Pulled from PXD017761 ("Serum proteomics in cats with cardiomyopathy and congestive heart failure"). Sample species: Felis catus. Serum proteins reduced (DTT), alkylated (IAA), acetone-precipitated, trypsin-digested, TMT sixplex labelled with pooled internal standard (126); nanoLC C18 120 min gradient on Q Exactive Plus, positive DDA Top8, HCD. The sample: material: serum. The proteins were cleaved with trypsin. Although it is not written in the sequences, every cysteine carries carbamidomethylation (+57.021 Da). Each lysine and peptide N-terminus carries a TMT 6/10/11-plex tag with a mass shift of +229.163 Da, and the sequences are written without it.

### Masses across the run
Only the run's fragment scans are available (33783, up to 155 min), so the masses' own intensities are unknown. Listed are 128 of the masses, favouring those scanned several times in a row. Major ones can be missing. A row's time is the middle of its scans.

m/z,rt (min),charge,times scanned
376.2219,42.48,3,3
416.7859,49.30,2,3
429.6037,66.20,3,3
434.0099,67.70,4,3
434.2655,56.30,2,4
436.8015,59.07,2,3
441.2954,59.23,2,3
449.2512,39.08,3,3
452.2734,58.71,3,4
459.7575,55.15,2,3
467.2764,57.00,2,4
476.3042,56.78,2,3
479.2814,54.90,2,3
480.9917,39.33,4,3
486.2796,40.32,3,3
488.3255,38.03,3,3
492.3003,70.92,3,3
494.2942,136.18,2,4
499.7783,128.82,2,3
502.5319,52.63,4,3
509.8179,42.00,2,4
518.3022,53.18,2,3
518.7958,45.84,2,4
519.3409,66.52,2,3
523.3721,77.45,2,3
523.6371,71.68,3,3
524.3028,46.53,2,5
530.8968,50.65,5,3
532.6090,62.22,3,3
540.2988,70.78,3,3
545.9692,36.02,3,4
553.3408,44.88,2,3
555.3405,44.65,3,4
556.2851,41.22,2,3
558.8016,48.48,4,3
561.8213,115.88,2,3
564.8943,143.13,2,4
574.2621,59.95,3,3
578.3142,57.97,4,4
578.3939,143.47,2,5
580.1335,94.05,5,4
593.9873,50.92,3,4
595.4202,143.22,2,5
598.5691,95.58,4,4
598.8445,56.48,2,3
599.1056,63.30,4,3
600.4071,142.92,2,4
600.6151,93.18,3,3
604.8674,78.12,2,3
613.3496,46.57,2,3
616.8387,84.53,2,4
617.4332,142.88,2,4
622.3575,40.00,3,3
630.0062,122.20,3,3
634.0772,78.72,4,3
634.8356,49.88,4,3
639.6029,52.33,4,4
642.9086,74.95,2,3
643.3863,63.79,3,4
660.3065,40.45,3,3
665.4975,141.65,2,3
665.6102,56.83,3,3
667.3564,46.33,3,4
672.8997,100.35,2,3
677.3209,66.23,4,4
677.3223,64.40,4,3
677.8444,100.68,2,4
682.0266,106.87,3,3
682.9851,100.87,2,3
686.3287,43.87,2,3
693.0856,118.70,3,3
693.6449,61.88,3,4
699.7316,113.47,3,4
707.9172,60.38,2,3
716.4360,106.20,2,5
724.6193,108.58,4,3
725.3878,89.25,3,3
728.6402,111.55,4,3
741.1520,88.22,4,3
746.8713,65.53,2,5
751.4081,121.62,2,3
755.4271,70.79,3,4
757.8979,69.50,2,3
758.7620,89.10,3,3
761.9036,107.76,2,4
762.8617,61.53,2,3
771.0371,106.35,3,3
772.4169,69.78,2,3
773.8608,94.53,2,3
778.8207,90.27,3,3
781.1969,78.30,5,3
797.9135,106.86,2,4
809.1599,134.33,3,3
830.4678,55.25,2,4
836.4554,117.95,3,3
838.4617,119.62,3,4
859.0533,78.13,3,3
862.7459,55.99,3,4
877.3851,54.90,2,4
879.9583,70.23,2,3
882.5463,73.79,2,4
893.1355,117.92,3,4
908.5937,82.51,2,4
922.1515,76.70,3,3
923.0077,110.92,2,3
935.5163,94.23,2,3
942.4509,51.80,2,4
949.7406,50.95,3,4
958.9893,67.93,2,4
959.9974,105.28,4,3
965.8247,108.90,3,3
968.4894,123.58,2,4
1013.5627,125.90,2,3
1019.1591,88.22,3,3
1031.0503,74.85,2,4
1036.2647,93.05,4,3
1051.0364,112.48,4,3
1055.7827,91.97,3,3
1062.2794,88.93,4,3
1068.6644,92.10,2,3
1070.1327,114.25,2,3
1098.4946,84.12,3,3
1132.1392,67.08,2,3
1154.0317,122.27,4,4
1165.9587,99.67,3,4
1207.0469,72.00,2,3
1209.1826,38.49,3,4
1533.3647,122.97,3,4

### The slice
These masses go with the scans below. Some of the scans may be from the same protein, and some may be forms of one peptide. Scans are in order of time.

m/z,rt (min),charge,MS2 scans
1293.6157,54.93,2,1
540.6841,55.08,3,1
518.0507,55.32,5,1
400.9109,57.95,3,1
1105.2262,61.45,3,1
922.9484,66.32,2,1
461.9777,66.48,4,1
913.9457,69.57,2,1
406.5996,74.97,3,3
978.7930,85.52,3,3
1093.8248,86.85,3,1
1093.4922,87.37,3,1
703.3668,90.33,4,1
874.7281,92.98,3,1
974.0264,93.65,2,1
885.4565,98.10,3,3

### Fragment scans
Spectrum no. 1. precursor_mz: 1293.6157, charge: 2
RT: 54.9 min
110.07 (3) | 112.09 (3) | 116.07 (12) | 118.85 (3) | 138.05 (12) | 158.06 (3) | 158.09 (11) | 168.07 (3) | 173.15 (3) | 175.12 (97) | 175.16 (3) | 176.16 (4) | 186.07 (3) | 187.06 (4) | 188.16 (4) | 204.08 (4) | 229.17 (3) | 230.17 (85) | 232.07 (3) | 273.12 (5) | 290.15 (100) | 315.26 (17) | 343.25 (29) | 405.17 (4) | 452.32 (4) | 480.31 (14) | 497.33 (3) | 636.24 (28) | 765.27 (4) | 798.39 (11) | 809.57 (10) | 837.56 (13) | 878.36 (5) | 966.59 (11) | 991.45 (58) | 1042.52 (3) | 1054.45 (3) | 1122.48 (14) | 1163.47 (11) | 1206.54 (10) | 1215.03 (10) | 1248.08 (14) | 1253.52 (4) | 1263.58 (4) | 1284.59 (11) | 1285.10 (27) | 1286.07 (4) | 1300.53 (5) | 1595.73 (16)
Identified fragments:
ion	m/z
Imm-H	110.07
Imm-R-NH3	112.09
y1-NH3+	158.09
y1+	175.12
whole tag	230.17
int CA	232.07
y2-NH3+	273.12
y2+	290.15
a1+	315.26
b1+	343.25
y3+	405.17
a2+	452.32
b2+	480.31
y5+	636.24
y6+	765.27
b9++	798.39
a3+	809.57
b3+	837.56
y7+	878.36
b4+	966.59
y8+	991.45
y16++	1122.48
y10+	1163.47
b16++	1206.54
precursor-H2O++	1284.59
precursor-NH3++	1285.10
y11+	1300.53
Putative peptide: IHKECCHGDLLECADDR - 0.99
From: Albumin (ALB, P49064)

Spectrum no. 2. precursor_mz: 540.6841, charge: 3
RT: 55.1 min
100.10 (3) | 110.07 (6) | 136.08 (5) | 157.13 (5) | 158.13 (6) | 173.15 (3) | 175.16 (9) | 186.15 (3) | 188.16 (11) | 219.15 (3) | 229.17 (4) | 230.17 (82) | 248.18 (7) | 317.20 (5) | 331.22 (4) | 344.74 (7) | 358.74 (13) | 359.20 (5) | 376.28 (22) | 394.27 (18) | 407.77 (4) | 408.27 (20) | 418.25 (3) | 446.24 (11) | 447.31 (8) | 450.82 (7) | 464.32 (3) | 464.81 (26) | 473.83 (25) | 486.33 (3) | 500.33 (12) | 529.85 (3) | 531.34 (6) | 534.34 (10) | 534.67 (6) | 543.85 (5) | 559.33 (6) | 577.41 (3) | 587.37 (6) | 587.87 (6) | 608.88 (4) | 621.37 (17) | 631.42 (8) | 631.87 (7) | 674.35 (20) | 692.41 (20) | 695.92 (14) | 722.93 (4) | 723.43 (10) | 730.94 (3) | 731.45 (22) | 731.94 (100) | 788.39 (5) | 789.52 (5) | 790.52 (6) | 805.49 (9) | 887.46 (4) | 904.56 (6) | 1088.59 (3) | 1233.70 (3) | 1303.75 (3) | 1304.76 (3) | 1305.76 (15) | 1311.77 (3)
Identified fragments:
ion	m/z
whole tag	230.17
a1+	331.22
b2++	358.74
y1+	376.28
b3++	408.27
y2+	447.31
b4++	464.81
b5++	500.33
y3+	534.34
precursor-H2O+++	534.67
b6++	543.85
b7++	587.37
b7++ isotope	587.87
y4+	621.37
y8++	631.42
y5+	692.41
y6+	805.49
y7+	904.56
Putative peptide: EKVLASSAK - 0.90
From: Albumin (ALB, P49064)

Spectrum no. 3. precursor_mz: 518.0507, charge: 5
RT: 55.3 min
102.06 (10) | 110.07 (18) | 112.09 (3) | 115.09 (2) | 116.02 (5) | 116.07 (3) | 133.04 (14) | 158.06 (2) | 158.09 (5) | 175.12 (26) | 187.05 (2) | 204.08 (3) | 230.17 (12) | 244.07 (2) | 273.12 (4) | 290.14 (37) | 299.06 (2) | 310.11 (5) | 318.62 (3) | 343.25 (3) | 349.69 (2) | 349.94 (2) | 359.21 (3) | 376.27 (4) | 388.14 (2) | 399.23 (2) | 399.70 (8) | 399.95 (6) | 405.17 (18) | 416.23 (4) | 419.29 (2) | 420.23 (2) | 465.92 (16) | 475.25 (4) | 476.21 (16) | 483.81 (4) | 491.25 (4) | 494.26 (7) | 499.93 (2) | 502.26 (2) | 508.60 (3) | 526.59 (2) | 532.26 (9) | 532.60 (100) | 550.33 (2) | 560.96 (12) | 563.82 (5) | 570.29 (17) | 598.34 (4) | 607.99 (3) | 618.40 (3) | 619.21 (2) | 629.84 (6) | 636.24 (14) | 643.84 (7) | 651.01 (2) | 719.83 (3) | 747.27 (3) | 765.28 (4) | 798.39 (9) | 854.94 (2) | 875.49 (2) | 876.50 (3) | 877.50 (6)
The same neutral mass as scan 1, in a different charge state and at about the same time. The peaks in common include scan 1's b1+, b9++, y1+, y2+, y3+, y5+ and y6+.
Identified fragments:
ion	m/z
Imm-E	102.06
Imm-H	110.07
Imm-R-NH3	112.09
Imm-C(cam)	133.04
y1-NH3+	158.09
y1+	175.12
whole tag	230.17
y2-NH3+	273.12
y2+	290.14
y5-NH3++	310.11
y5++	318.62
b1+	343.25
y3-NH3+	388.14
y3+	405.17
b3++	419.29
b7+++	475.25
y4+	476.21
b4++	483.81
b8+++	494.26
b9+++	532.60
b5++	563.82
b10+++	570.29
b11+++	607.99
y5-NH3+	619.21
y5+	636.24
b6++	643.84
b12+++	651.01
y6-H2O+	747.27
y6+	765.28
b9++	798.39
b10++	854.94
Putative peptide: IHKECCHGDLLECADDR - 0.99
From: Albumin (ALB, P49064)

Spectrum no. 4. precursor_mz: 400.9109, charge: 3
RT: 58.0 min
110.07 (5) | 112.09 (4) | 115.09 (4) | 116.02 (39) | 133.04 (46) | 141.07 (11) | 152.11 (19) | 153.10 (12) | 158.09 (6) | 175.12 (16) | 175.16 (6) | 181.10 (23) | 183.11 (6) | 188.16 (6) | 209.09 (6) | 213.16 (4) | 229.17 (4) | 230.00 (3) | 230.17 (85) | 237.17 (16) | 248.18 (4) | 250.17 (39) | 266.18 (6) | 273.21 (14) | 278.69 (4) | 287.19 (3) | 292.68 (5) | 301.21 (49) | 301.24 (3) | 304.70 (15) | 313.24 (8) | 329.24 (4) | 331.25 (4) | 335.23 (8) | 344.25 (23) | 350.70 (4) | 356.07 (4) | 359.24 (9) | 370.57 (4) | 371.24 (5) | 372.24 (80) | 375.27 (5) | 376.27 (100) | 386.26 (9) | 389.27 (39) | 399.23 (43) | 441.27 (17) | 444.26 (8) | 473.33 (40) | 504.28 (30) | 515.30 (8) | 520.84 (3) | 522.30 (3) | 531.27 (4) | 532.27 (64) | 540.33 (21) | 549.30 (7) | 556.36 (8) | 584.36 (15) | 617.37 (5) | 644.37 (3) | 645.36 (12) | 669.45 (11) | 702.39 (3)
Identified fragments:
ion	m/z
Imm-C(cam)	133.04
int T[Dehydrated]P-CO	153.10
int T[Dehydrated]P	181.10
whole tag	230.17
y2++	237.17
a1+	273.21
y3++	278.69
b1+	301.21
y4++	335.23
a2+	344.25
b2+	372.24
y1+	376.27
y2+	473.33
a3+	504.28
b3+	532.27
y3+	556.36
a4+	617.37
b4+	645.36
y4+	669.45
Putative peptide: AACLT[Dehydrated]PK - 0.90
From: Albumin (ALB, P49064)

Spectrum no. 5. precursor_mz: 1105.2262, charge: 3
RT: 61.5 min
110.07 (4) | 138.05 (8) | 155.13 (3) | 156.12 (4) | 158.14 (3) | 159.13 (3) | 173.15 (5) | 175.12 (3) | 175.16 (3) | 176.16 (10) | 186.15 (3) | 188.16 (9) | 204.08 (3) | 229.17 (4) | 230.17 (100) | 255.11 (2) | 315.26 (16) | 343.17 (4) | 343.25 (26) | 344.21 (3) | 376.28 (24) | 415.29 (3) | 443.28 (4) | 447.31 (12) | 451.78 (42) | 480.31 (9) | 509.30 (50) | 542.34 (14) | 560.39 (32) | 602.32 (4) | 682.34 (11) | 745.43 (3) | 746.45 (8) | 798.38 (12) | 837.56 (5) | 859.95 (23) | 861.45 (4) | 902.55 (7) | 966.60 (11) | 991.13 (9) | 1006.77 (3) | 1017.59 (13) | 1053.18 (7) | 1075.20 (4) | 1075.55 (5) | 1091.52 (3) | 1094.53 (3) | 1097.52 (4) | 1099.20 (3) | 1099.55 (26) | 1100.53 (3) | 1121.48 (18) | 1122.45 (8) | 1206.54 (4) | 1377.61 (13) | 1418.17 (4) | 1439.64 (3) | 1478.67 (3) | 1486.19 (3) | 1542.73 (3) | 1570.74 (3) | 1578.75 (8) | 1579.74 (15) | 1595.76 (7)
Relative to scan 3, the neutral mass is about 727.44 Da heavier. Shared peaks include that scan's b1+ and b9++. Moved by the same mass, divided by the ion's charge: scan 3's y1+ to 902.55 (y6+ here), y2+ to 1017.59 (y7+ here), y5++ to 682.34 (y10++ here).
Identified fragments:
ion	m/z
Imm-H	110.07
whole tag	230.17
a1+	315.26
int DRA	343.17
b1+	343.25
y1+	376.28
y6-NH3++	443.28
y2+	447.31
y6++	451.78
b2+	480.31
y7++	509.30
y3+	560.39
y9++	602.32
y10++	682.34
y5+	746.45
b9++	798.38
b3+	837.56
y13++	859.95
y6+	902.55
b4+	966.60
y21+++	991.13
y7+	1017.59
b14++	1091.52
y17++	1094.53
precursor-H2O+++	1099.20
precursor-NH3+++	1099.55
b16++	1206.54
b19++	1377.61
y21++	1486.19
b9-NH3+	1578.75
b9+	1595.76
Putative peptide: IHKECCHGDLLECADDRADLAK - 0.99
From: Albumin (ALB, P49064)

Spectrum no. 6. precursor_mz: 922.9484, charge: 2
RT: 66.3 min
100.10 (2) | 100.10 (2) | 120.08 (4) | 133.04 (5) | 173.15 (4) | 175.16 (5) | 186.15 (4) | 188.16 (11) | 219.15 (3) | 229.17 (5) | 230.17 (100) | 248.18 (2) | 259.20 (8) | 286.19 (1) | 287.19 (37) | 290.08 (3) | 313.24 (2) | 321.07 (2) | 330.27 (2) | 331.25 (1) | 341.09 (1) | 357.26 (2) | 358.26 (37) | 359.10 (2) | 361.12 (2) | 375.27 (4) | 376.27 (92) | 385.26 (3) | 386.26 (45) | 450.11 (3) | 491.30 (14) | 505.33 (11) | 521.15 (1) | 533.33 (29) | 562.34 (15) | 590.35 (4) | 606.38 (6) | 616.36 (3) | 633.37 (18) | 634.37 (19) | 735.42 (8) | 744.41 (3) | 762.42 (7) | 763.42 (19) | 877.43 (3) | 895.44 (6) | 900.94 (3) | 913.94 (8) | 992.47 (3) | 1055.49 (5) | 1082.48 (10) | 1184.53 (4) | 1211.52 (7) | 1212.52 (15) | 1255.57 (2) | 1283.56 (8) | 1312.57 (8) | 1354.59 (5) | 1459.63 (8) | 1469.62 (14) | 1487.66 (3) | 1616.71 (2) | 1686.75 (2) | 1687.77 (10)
Identified fragments:
ion	m/z
Imm-F	120.08
Imm-C(cam)	133.04
whole tag	230.17
a1+	259.20
b1+	287.19
int EC	290.08
int CC	321.07
a2+	358.26
int CEA	361.12
y1+	376.27
b2+	386.26
int ECC	450.11
y2+	491.30
a3+	505.33
b3+	533.33
y3+	562.34
a4+	606.38
b4-H2O+	616.36
y4+	633.37
b4+	634.37
a5+	735.42
y5-H2O+	744.41
y5+	762.42
b5+	763.42
precursor-H2O++	913.94
y7+	1082.48
a8+	1184.53
y8+	1211.52
b8+	1212.52
b9+	1283.56
y9+	1312.57
b10+	1354.59
y10+	1459.63
b11+	1469.62
Putative peptide: GVFTECCEAADK - 0.99
From: Albumin (ALB, P49064)

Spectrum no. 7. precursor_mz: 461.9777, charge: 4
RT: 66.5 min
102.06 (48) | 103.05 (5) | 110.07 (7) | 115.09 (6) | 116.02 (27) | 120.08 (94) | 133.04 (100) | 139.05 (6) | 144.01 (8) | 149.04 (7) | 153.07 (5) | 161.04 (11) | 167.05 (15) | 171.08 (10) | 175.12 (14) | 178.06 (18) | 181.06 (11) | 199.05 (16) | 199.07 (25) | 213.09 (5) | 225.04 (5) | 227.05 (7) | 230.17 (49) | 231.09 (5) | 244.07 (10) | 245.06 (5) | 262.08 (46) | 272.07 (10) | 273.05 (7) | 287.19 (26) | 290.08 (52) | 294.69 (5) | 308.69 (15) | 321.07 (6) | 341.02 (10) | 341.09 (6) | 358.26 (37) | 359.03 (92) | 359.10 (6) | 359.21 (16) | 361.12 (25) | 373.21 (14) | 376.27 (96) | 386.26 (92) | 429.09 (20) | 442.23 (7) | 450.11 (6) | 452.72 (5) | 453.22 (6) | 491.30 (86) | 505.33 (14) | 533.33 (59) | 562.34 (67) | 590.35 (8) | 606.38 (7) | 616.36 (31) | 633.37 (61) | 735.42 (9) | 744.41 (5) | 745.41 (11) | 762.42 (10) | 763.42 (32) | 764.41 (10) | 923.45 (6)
Same neutral mass as scan 6, at another charge and at about the same time. Recurring here: that scan's b2+, b3+, b5+, y1+, y2+, y3+, y4+ and y5+.
Identified fragments:
ion	m/z
Imm-E	102.06
Imm-F	120.08
Imm-C(cam)	133.04
whole tag	230.17
int EC-CO	262.08
int EC-H2O	272.07
b1+	287.19
int EC	290.08
int CC	321.07
a2+	358.26
int CEA	361.12
y1+	376.27
b2+	386.26
int ECC	450.11
y6-H2O++	452.72
y2+	491.30
a3+	505.33
b3+	533.33
y3+	562.34
b4-H2O+	616.36
y4+	633.37
a5+	735.42
y5-H2O+	744.41
b5-H2O+	745.41
y5+	762.42
b5+	763.42
b6+	923.45
Putative peptide: GVFTECCEAADK - 0.99
From: Albumin (ALB, P49064)

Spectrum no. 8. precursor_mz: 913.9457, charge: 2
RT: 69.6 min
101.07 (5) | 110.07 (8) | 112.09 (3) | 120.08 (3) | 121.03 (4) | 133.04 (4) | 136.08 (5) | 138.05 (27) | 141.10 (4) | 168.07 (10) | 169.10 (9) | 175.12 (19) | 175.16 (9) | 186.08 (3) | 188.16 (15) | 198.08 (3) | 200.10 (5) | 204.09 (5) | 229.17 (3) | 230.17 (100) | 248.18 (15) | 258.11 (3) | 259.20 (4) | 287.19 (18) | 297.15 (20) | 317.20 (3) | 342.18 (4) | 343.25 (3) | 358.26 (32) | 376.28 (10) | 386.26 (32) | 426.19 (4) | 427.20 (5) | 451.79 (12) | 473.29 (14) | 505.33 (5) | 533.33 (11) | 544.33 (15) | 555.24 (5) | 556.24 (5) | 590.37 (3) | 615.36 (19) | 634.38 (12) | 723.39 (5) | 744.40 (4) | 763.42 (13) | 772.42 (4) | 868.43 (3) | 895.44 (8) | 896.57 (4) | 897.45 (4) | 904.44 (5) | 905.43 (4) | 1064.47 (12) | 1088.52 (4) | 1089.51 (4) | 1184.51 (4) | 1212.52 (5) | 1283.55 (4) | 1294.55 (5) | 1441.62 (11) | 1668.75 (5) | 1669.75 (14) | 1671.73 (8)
Against scan 7, this peptide measures about 18.00 Da lighter. Recurring here: scan 7's b1+, b2+, b3+, b5+ and y1+. Moved by the same mass: scan 7's y2+ to 473.29, y3+ to 544.33, y4+ to 615.36, y5+ to 744.40.
Identified fragments:
ion	m/z
Imm-F	120.08
Imm-C(cam)	133.04
whole tag	230.17
a1+	259.20
b1+	287.19
a2+	358.26
y1+	376.28
b2+	386.26
y2+	473.29
a3+	505.33
b3+	533.33
y3+	544.33
y4+	615.36
b4+	634.38
y5+	744.40
b5+	763.42
y6+	904.44
precursor-NH3++	905.43
y7+	1064.47
b8+	1212.52
b9+	1283.55
y9+	1294.55
y10+	1441.62
Putative peptide: GVFTECCEAAD[Dehydrated]K - 0.90
From: Albumin (ALB, P49064)

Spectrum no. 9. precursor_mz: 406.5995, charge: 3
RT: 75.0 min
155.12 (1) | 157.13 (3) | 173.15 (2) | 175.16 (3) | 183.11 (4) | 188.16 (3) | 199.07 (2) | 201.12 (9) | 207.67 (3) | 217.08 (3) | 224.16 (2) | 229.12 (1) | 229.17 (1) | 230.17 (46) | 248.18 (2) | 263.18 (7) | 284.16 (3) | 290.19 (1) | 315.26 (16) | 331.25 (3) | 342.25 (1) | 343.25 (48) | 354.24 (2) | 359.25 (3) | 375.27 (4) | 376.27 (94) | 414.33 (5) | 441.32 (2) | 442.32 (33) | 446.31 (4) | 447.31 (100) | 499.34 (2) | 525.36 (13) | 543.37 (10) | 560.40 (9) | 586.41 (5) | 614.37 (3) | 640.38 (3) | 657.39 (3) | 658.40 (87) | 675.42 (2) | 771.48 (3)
Identified fragments:
ion	m/z
int VT-H2O	183.11
int TD-H2O	199.07
int VT	201.12
int TD	217.08
y2++	224.16
int DL	229.12
whole tag	230.17
a1+	315.26
b1+	343.25
y1-NH3+	359.25
y1+	376.27
a2+	414.33
b2+	442.32
y2+	447.31
b3-H2O+	525.36
b3+	543.37
y3+	560.40
b4-H2O+	640.38
b4+	658.40
y4+	675.42
b5+	771.48
Putative peptide: LVTDLAK - 0.99
From: Albumin (ALB, P49064)

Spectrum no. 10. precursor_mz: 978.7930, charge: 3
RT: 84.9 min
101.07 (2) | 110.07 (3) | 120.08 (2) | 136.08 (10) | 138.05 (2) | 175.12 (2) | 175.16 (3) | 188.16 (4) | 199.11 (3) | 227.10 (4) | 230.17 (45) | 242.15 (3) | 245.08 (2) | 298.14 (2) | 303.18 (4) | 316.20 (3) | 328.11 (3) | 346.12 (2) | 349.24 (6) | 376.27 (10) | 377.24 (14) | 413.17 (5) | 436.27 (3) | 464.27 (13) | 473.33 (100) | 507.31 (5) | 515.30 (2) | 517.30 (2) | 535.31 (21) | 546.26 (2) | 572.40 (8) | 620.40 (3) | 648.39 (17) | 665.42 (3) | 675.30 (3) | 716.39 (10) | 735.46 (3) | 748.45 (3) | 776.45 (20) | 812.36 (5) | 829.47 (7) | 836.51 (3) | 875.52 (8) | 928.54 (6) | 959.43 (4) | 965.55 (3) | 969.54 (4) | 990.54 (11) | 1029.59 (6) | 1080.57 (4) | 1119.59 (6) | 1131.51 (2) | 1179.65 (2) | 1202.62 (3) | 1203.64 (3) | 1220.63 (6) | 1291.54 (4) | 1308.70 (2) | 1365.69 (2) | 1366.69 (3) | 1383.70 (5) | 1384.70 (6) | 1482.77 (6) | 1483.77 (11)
Identified fragments:
ion	m/z
Imm-Q	101.07
Imm-H	110.07
Imm-F	120.08
y1+	175.12
whole tag	230.17
y2+	303.18
y4+	546.26
y5+	675.30
b5+	716.39
y6+	812.36
b6+	829.47
b7+	928.54
y7+	959.43
b8+	1029.59
y9+	1131.51
y10+	1291.54
b11-H2O+	1308.70
Putative peptide: PGFGQLVTPEADAMCTAFHENEQR - 0.90
From: Albumin (ALB, P49064)

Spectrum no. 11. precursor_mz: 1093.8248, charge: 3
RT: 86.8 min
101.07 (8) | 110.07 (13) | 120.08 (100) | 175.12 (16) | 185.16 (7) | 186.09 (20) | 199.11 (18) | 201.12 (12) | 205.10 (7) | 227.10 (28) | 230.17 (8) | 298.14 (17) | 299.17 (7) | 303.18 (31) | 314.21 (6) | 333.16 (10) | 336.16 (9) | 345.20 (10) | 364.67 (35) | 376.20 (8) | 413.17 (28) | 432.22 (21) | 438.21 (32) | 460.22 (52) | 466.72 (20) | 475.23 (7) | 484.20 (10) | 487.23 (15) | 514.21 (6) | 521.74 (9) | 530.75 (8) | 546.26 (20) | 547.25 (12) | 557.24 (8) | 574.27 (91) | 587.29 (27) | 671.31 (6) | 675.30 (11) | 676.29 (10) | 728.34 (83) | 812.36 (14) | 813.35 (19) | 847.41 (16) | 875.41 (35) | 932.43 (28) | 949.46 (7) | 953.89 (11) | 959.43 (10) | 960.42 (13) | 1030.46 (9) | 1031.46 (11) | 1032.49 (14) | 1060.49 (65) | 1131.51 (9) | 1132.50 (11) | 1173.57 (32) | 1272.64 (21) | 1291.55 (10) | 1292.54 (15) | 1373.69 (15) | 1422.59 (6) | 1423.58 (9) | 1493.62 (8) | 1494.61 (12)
Identified fragments:
ion	m/z
Imm-Q	101.07
Imm-H	110.07
Imm-F	120.08
y1+	175.12
int GQ	186.09
int TP	199.11
int VT	201.12
int GF	205.10
int PE	227.10
whole tag	230.17
int PEA	298.14
int GQL	299.17
y2+	303.18
int LVT	314.21
int FGQ	333.16
b1+	345.20
int PEAD	413.17
y3+	432.22
b2+	460.22
int PEADA	484.20
int PGFGQ	487.23
y4+	546.26
b3-NH3+	557.24
b3+	574.27
y5+	675.30
b5+	728.34
y6+	812.36
a6+	847.41
b6+	875.41
b7+	932.43
y7+	959.43
y8+	1030.46
a8+	1032.49
b8+	1060.49
y9+	1131.51
b9+	1173.57
b10+	1272.64
y10+	1291.55
b11+	1373.69
y11+	1422.59
y12+	1493.62
y12+ isotope	1494.61
Putative peptide: DDNPGFGQLVTPEADAMCTAFHENEQR as its M+1 isotope - 0.70; DDNPGFGQLVTPEADAMCTAFHEN[Deamidated]EQR - 0.15
From: Albumin (ALB, P49064), if the peptide is right

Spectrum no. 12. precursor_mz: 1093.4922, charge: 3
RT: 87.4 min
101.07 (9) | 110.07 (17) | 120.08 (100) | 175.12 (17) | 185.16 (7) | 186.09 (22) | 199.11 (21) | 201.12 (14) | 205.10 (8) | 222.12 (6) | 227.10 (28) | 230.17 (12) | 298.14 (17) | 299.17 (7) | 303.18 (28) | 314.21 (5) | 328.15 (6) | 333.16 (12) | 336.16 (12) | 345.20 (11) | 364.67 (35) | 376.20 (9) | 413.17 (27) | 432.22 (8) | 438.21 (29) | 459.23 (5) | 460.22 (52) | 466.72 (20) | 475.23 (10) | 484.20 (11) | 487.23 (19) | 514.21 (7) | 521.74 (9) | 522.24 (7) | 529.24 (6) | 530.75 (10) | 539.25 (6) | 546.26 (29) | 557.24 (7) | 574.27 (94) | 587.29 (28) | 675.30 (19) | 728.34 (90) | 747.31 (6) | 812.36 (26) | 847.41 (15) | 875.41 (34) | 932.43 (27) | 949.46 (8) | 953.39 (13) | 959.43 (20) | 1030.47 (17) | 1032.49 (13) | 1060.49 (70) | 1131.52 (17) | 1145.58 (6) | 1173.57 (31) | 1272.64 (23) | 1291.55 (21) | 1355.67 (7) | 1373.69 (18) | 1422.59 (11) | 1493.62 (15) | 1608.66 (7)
Compared with scan 10, the neutral mass is about 344.10 Da heavier. Recurring here: that scan's y1+, y2+, y4+, y5+, y6+, y7+, y9+ and y10+. Shifted by that mass: that scan's b5+ to 1060.49 (b8+ here), b6+ to 1173.57 (b9+ here), b7+ to 1272.64 (b10+ here), b8+ to 1373.69 (b11+ here).
Identified fragments:
ion	m/z
Imm-Q	101.07
Imm-H	110.07
Imm-F	120.08
y1+	175.12
int GQ	186.09
int TP	199.11
int VT	201.12
int GF	205.10
int PE	227.10
whole tag	230.17
int PEA	298.14
int GQL	299.17
y2+	303.18
int LVT	314.21
int TPE	328.15
int FGQ	333.16
b1+	345.20
int PEAD	413.17
y3+	432.22
b2+	460.22
int PEADA	484.20
int PGFGQ	487.23
y4-NH3+	529.24
y4+	546.26
b3-NH3+	557.24
b3+	574.27
y5+	675.30
b5+	728.34
y6+	812.36
a6+	847.41
b6+	875.41
b7+	932.43
y16++	953.39
y7+	959.43
y8+	1030.47
a8+	1032.49
b8+	1060.49
y9+	1131.52
a9+	1145.58
b9+	1173.57
b10+	1272.64
y10+	1291.55
b11-H2O+	1355.67
b11+	1373.69
y11+	1422.59
y12+	1493.62
y13+	1608.66
Putative peptide: DDNPGFGQLVTPEADAMCTAFHENEQR - 0.99
From: Albumin (ALB, P49064)

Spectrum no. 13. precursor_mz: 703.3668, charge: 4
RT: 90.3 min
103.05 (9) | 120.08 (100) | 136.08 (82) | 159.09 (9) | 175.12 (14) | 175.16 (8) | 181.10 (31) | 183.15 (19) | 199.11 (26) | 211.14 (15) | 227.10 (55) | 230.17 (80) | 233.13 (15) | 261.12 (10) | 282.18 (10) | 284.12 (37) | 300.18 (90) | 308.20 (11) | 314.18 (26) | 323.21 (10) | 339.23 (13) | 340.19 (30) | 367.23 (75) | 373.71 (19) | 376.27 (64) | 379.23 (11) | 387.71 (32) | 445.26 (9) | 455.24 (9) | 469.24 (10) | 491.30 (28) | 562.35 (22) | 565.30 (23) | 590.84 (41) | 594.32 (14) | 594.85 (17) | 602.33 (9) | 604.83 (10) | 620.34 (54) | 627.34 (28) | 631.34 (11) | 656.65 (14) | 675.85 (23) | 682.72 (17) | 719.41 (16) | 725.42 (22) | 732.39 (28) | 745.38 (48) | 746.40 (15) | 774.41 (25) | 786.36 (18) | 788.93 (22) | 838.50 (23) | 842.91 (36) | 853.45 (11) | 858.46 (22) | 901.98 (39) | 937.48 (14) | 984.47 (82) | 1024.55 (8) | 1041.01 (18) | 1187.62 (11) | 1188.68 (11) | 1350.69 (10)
Identified fragments:
ion	m/z
Imm-F	120.08
Imm-Y	136.08
whole tag	230.17
b3++	314.18
a1+	339.23
int PEL	340.19
b1+	367.23
b4++	387.71
b5++	469.24
y8++	594.32
b3+	627.34
y9++	675.85
y10++	732.39
b4+	774.41
y11++	788.93
y12++	853.45
y13++	901.98
b5+	937.48
y7+	1024.55
y8+	1187.62
y9+	1350.69
Putative peptide: HPYFYAPELLYYAEEYKGV - 0.99
From: Albumin (ALB, P49064)

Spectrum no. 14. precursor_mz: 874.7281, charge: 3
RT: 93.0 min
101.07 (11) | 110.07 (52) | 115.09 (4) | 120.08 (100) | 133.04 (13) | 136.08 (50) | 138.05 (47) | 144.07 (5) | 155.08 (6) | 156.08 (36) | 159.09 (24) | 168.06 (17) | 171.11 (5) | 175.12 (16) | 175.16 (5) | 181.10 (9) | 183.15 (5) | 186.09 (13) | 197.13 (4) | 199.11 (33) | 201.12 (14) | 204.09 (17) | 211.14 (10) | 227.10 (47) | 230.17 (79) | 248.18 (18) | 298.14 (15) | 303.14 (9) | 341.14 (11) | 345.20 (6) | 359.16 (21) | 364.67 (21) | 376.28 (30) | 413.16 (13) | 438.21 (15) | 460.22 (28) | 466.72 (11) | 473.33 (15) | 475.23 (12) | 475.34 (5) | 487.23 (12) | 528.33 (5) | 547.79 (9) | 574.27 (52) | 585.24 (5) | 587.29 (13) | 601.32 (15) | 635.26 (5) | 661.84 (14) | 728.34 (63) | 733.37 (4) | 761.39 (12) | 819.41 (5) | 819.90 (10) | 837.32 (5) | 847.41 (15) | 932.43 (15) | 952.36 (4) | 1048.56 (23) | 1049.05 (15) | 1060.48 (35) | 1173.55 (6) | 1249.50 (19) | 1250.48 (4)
Compared with scan 12, the neutral mass is about 656.29 Da lighter. Shared peaks include that scan's b1+, b2+, b3+, b5+, b7+ and b8+. Moved by the same mass: scan 12's y7+ to 303.14 (y2+ here), y9+ to 475.23 (y4+ here), y10+ to 635.26 (y5+ here), y13+ to 952.36 (y8+ here).
Identified fragments:
ion	m/z
Imm-Q	101.07
Imm-H	110.07
Imm-F	120.08
Imm-C(cam)	133.04
y1+	156.08
whole tag	230.17
int PEA	298.14
y2+	303.14
b1+	345.20
int PEAD	413.16
b2+	460.22
y4+	475.23
int PGFGQ	487.23
b3+	574.27
y5+	635.26
b5+	728.34
b7+	932.43
y8+	952.36
b8+	1060.48
y11+	1249.50
Putative peptide: DDNPGFGQLVTPEADAMCTAFH - 0.99
From: Albumin (ALB, P49064)

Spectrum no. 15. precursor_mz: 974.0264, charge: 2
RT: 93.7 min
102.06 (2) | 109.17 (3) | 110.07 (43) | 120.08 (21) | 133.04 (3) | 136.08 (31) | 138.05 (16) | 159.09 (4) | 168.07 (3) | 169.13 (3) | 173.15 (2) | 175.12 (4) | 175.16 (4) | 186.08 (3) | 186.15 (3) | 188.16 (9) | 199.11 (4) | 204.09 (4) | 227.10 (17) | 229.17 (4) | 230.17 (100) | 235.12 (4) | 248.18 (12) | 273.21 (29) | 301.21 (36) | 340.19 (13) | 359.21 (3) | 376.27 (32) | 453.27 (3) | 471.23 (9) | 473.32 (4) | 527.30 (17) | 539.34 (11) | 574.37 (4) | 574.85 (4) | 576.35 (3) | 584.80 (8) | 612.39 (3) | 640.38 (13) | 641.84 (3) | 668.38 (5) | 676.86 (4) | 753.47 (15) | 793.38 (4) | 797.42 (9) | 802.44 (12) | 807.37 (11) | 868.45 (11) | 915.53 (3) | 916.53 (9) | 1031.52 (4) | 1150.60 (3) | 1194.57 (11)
Identified fragments:
ion	m/z
Imm-E	102.06
Imm-Y	136.08
whole tag	230.17
a1+	273.21
b1+	301.21
int PEL	340.19
y1+	376.27
int PELL	453.27
b3+	527.30
y2+	539.34
a4+	612.39
b4+	640.38
y3+	668.38
b5+	753.47
y4+	797.42
y5+	868.45
b6+	916.53
y6+	1031.52
y7+	1194.57
Putative peptide: APELLYYAEEYK - 0.99
From: Albumin (ALB, P49064)

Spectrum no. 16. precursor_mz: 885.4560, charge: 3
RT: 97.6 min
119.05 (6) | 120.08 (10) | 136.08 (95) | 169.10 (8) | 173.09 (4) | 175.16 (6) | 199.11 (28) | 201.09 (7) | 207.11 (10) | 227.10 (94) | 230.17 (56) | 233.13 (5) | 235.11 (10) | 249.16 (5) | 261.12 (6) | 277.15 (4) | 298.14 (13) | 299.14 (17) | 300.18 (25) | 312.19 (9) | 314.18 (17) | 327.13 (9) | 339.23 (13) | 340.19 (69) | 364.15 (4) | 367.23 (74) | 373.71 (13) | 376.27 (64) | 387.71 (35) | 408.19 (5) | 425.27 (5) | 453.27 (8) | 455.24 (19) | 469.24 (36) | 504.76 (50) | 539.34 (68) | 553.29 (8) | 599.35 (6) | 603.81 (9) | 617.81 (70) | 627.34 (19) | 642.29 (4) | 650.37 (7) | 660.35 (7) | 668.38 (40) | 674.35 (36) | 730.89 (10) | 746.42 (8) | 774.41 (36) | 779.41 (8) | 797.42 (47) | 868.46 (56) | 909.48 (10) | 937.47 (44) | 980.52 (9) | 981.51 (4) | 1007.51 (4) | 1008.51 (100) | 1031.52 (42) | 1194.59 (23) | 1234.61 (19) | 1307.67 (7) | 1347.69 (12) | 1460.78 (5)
Against scan 13, this peptide measures about 156.09 Da lighter. Shared peaks include that scan's b1+, b3+, b3++, b4+, b4++, b5+ and b5++. Moved by the same mass: scan 13's y7+ to 868.46 (y5+ here), y8+ to 1031.52 (y6+ here), y9+ to 1194.59 (y7+ here).
Identified fragments:
ion	m/z
Imm-F	120.08
Imm-Y	136.08
int AP	169.10
int AE-CO	173.09
int PE-CO	199.11
int AE	201.09
int YA-CO	207.11
int PE	227.10
whole tag	230.17
int PY-CO	233.13
int YA	235.11
int LY-CO	249.16
int PY	261.12
int LY	277.15
int APE	298.14
int YY-CO	299.14
b3++	314.18
int YY	327.13
a1+	339.23
int PEL	340.19
int YAE	364.15
b1+	367.23
y1+	376.27
b4++	387.71
int PYF	408.19
int PELL	453.27
b5++	469.24
b6++	504.76
y2+	539.34
b7++	553.29
a3+	599.35
b8++	617.81
b3+	627.34
int PYFYA	642.29
y3-H2O+	650.37
y3+	668.38
b9++	674.35
b10++	730.89
a4+	746.42
b4+	774.41
y4-H2O+	779.41
y4+	797.42
y5+	868.46
a5+	909.48
b5+	937.47
a6+	980.52
b6+	1008.51
y6+	1031.52
y7+	1194.59
b8+	1234.61
y8+	1307.67
b9+	1347.69
b10+	1460.78
Putative peptide: HPYFYAPELLYYAEEYK - 0.99
From: Albumin (ALB, P49064)

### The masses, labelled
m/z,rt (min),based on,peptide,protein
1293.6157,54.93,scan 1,IHKECCHGDLLECADDR,ALB
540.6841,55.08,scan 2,EKVLASSAK,ALB
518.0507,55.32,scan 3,IHKECCHGDLLECADDR,ALB
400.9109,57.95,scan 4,AACLT[Dehydrated]PK,ALB
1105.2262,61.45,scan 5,IHKECCHGDLLECADDRADLAK,ALB
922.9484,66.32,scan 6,GVFTECCEAADK,ALB
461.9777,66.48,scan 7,GVFTECCEAADK,ALB
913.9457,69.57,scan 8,GVFTECCEAAD[Dehydrated]K,ALB
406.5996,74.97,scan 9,LVTDLAK,ALB
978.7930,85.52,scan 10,PGFGQLVTPEADAMCTAFHENEQR,ALB
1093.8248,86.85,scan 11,DDNPGFGQLVTPEADAMCTAFHENEQR as its M+1 isotope (uncertain),"ALB, if the peptide is right"
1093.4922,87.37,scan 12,DDNPGFGQLVTPEADAMCTAFHENEQR,ALB
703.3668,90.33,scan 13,HPYFYAPELLYYAEEYKGV,ALB
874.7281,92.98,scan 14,DDNPGFGQLVTPEADAMCTAFH,ALB
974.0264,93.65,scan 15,APELLYYAEEYK,ALB
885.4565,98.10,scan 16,HPYFYAPELLYYAEEYK,ALB

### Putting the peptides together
- Scans 1, 2, 3, 4, 5, 6, 7, 8, 9, 10, 12, 13, 14, 15 and 16: 12 peptides of Albumin (ALB, P49064). These scans cover residues 131-157, 170-205, 211-219 and 258-286 of its 608 residues. Scan 11 may belong here too.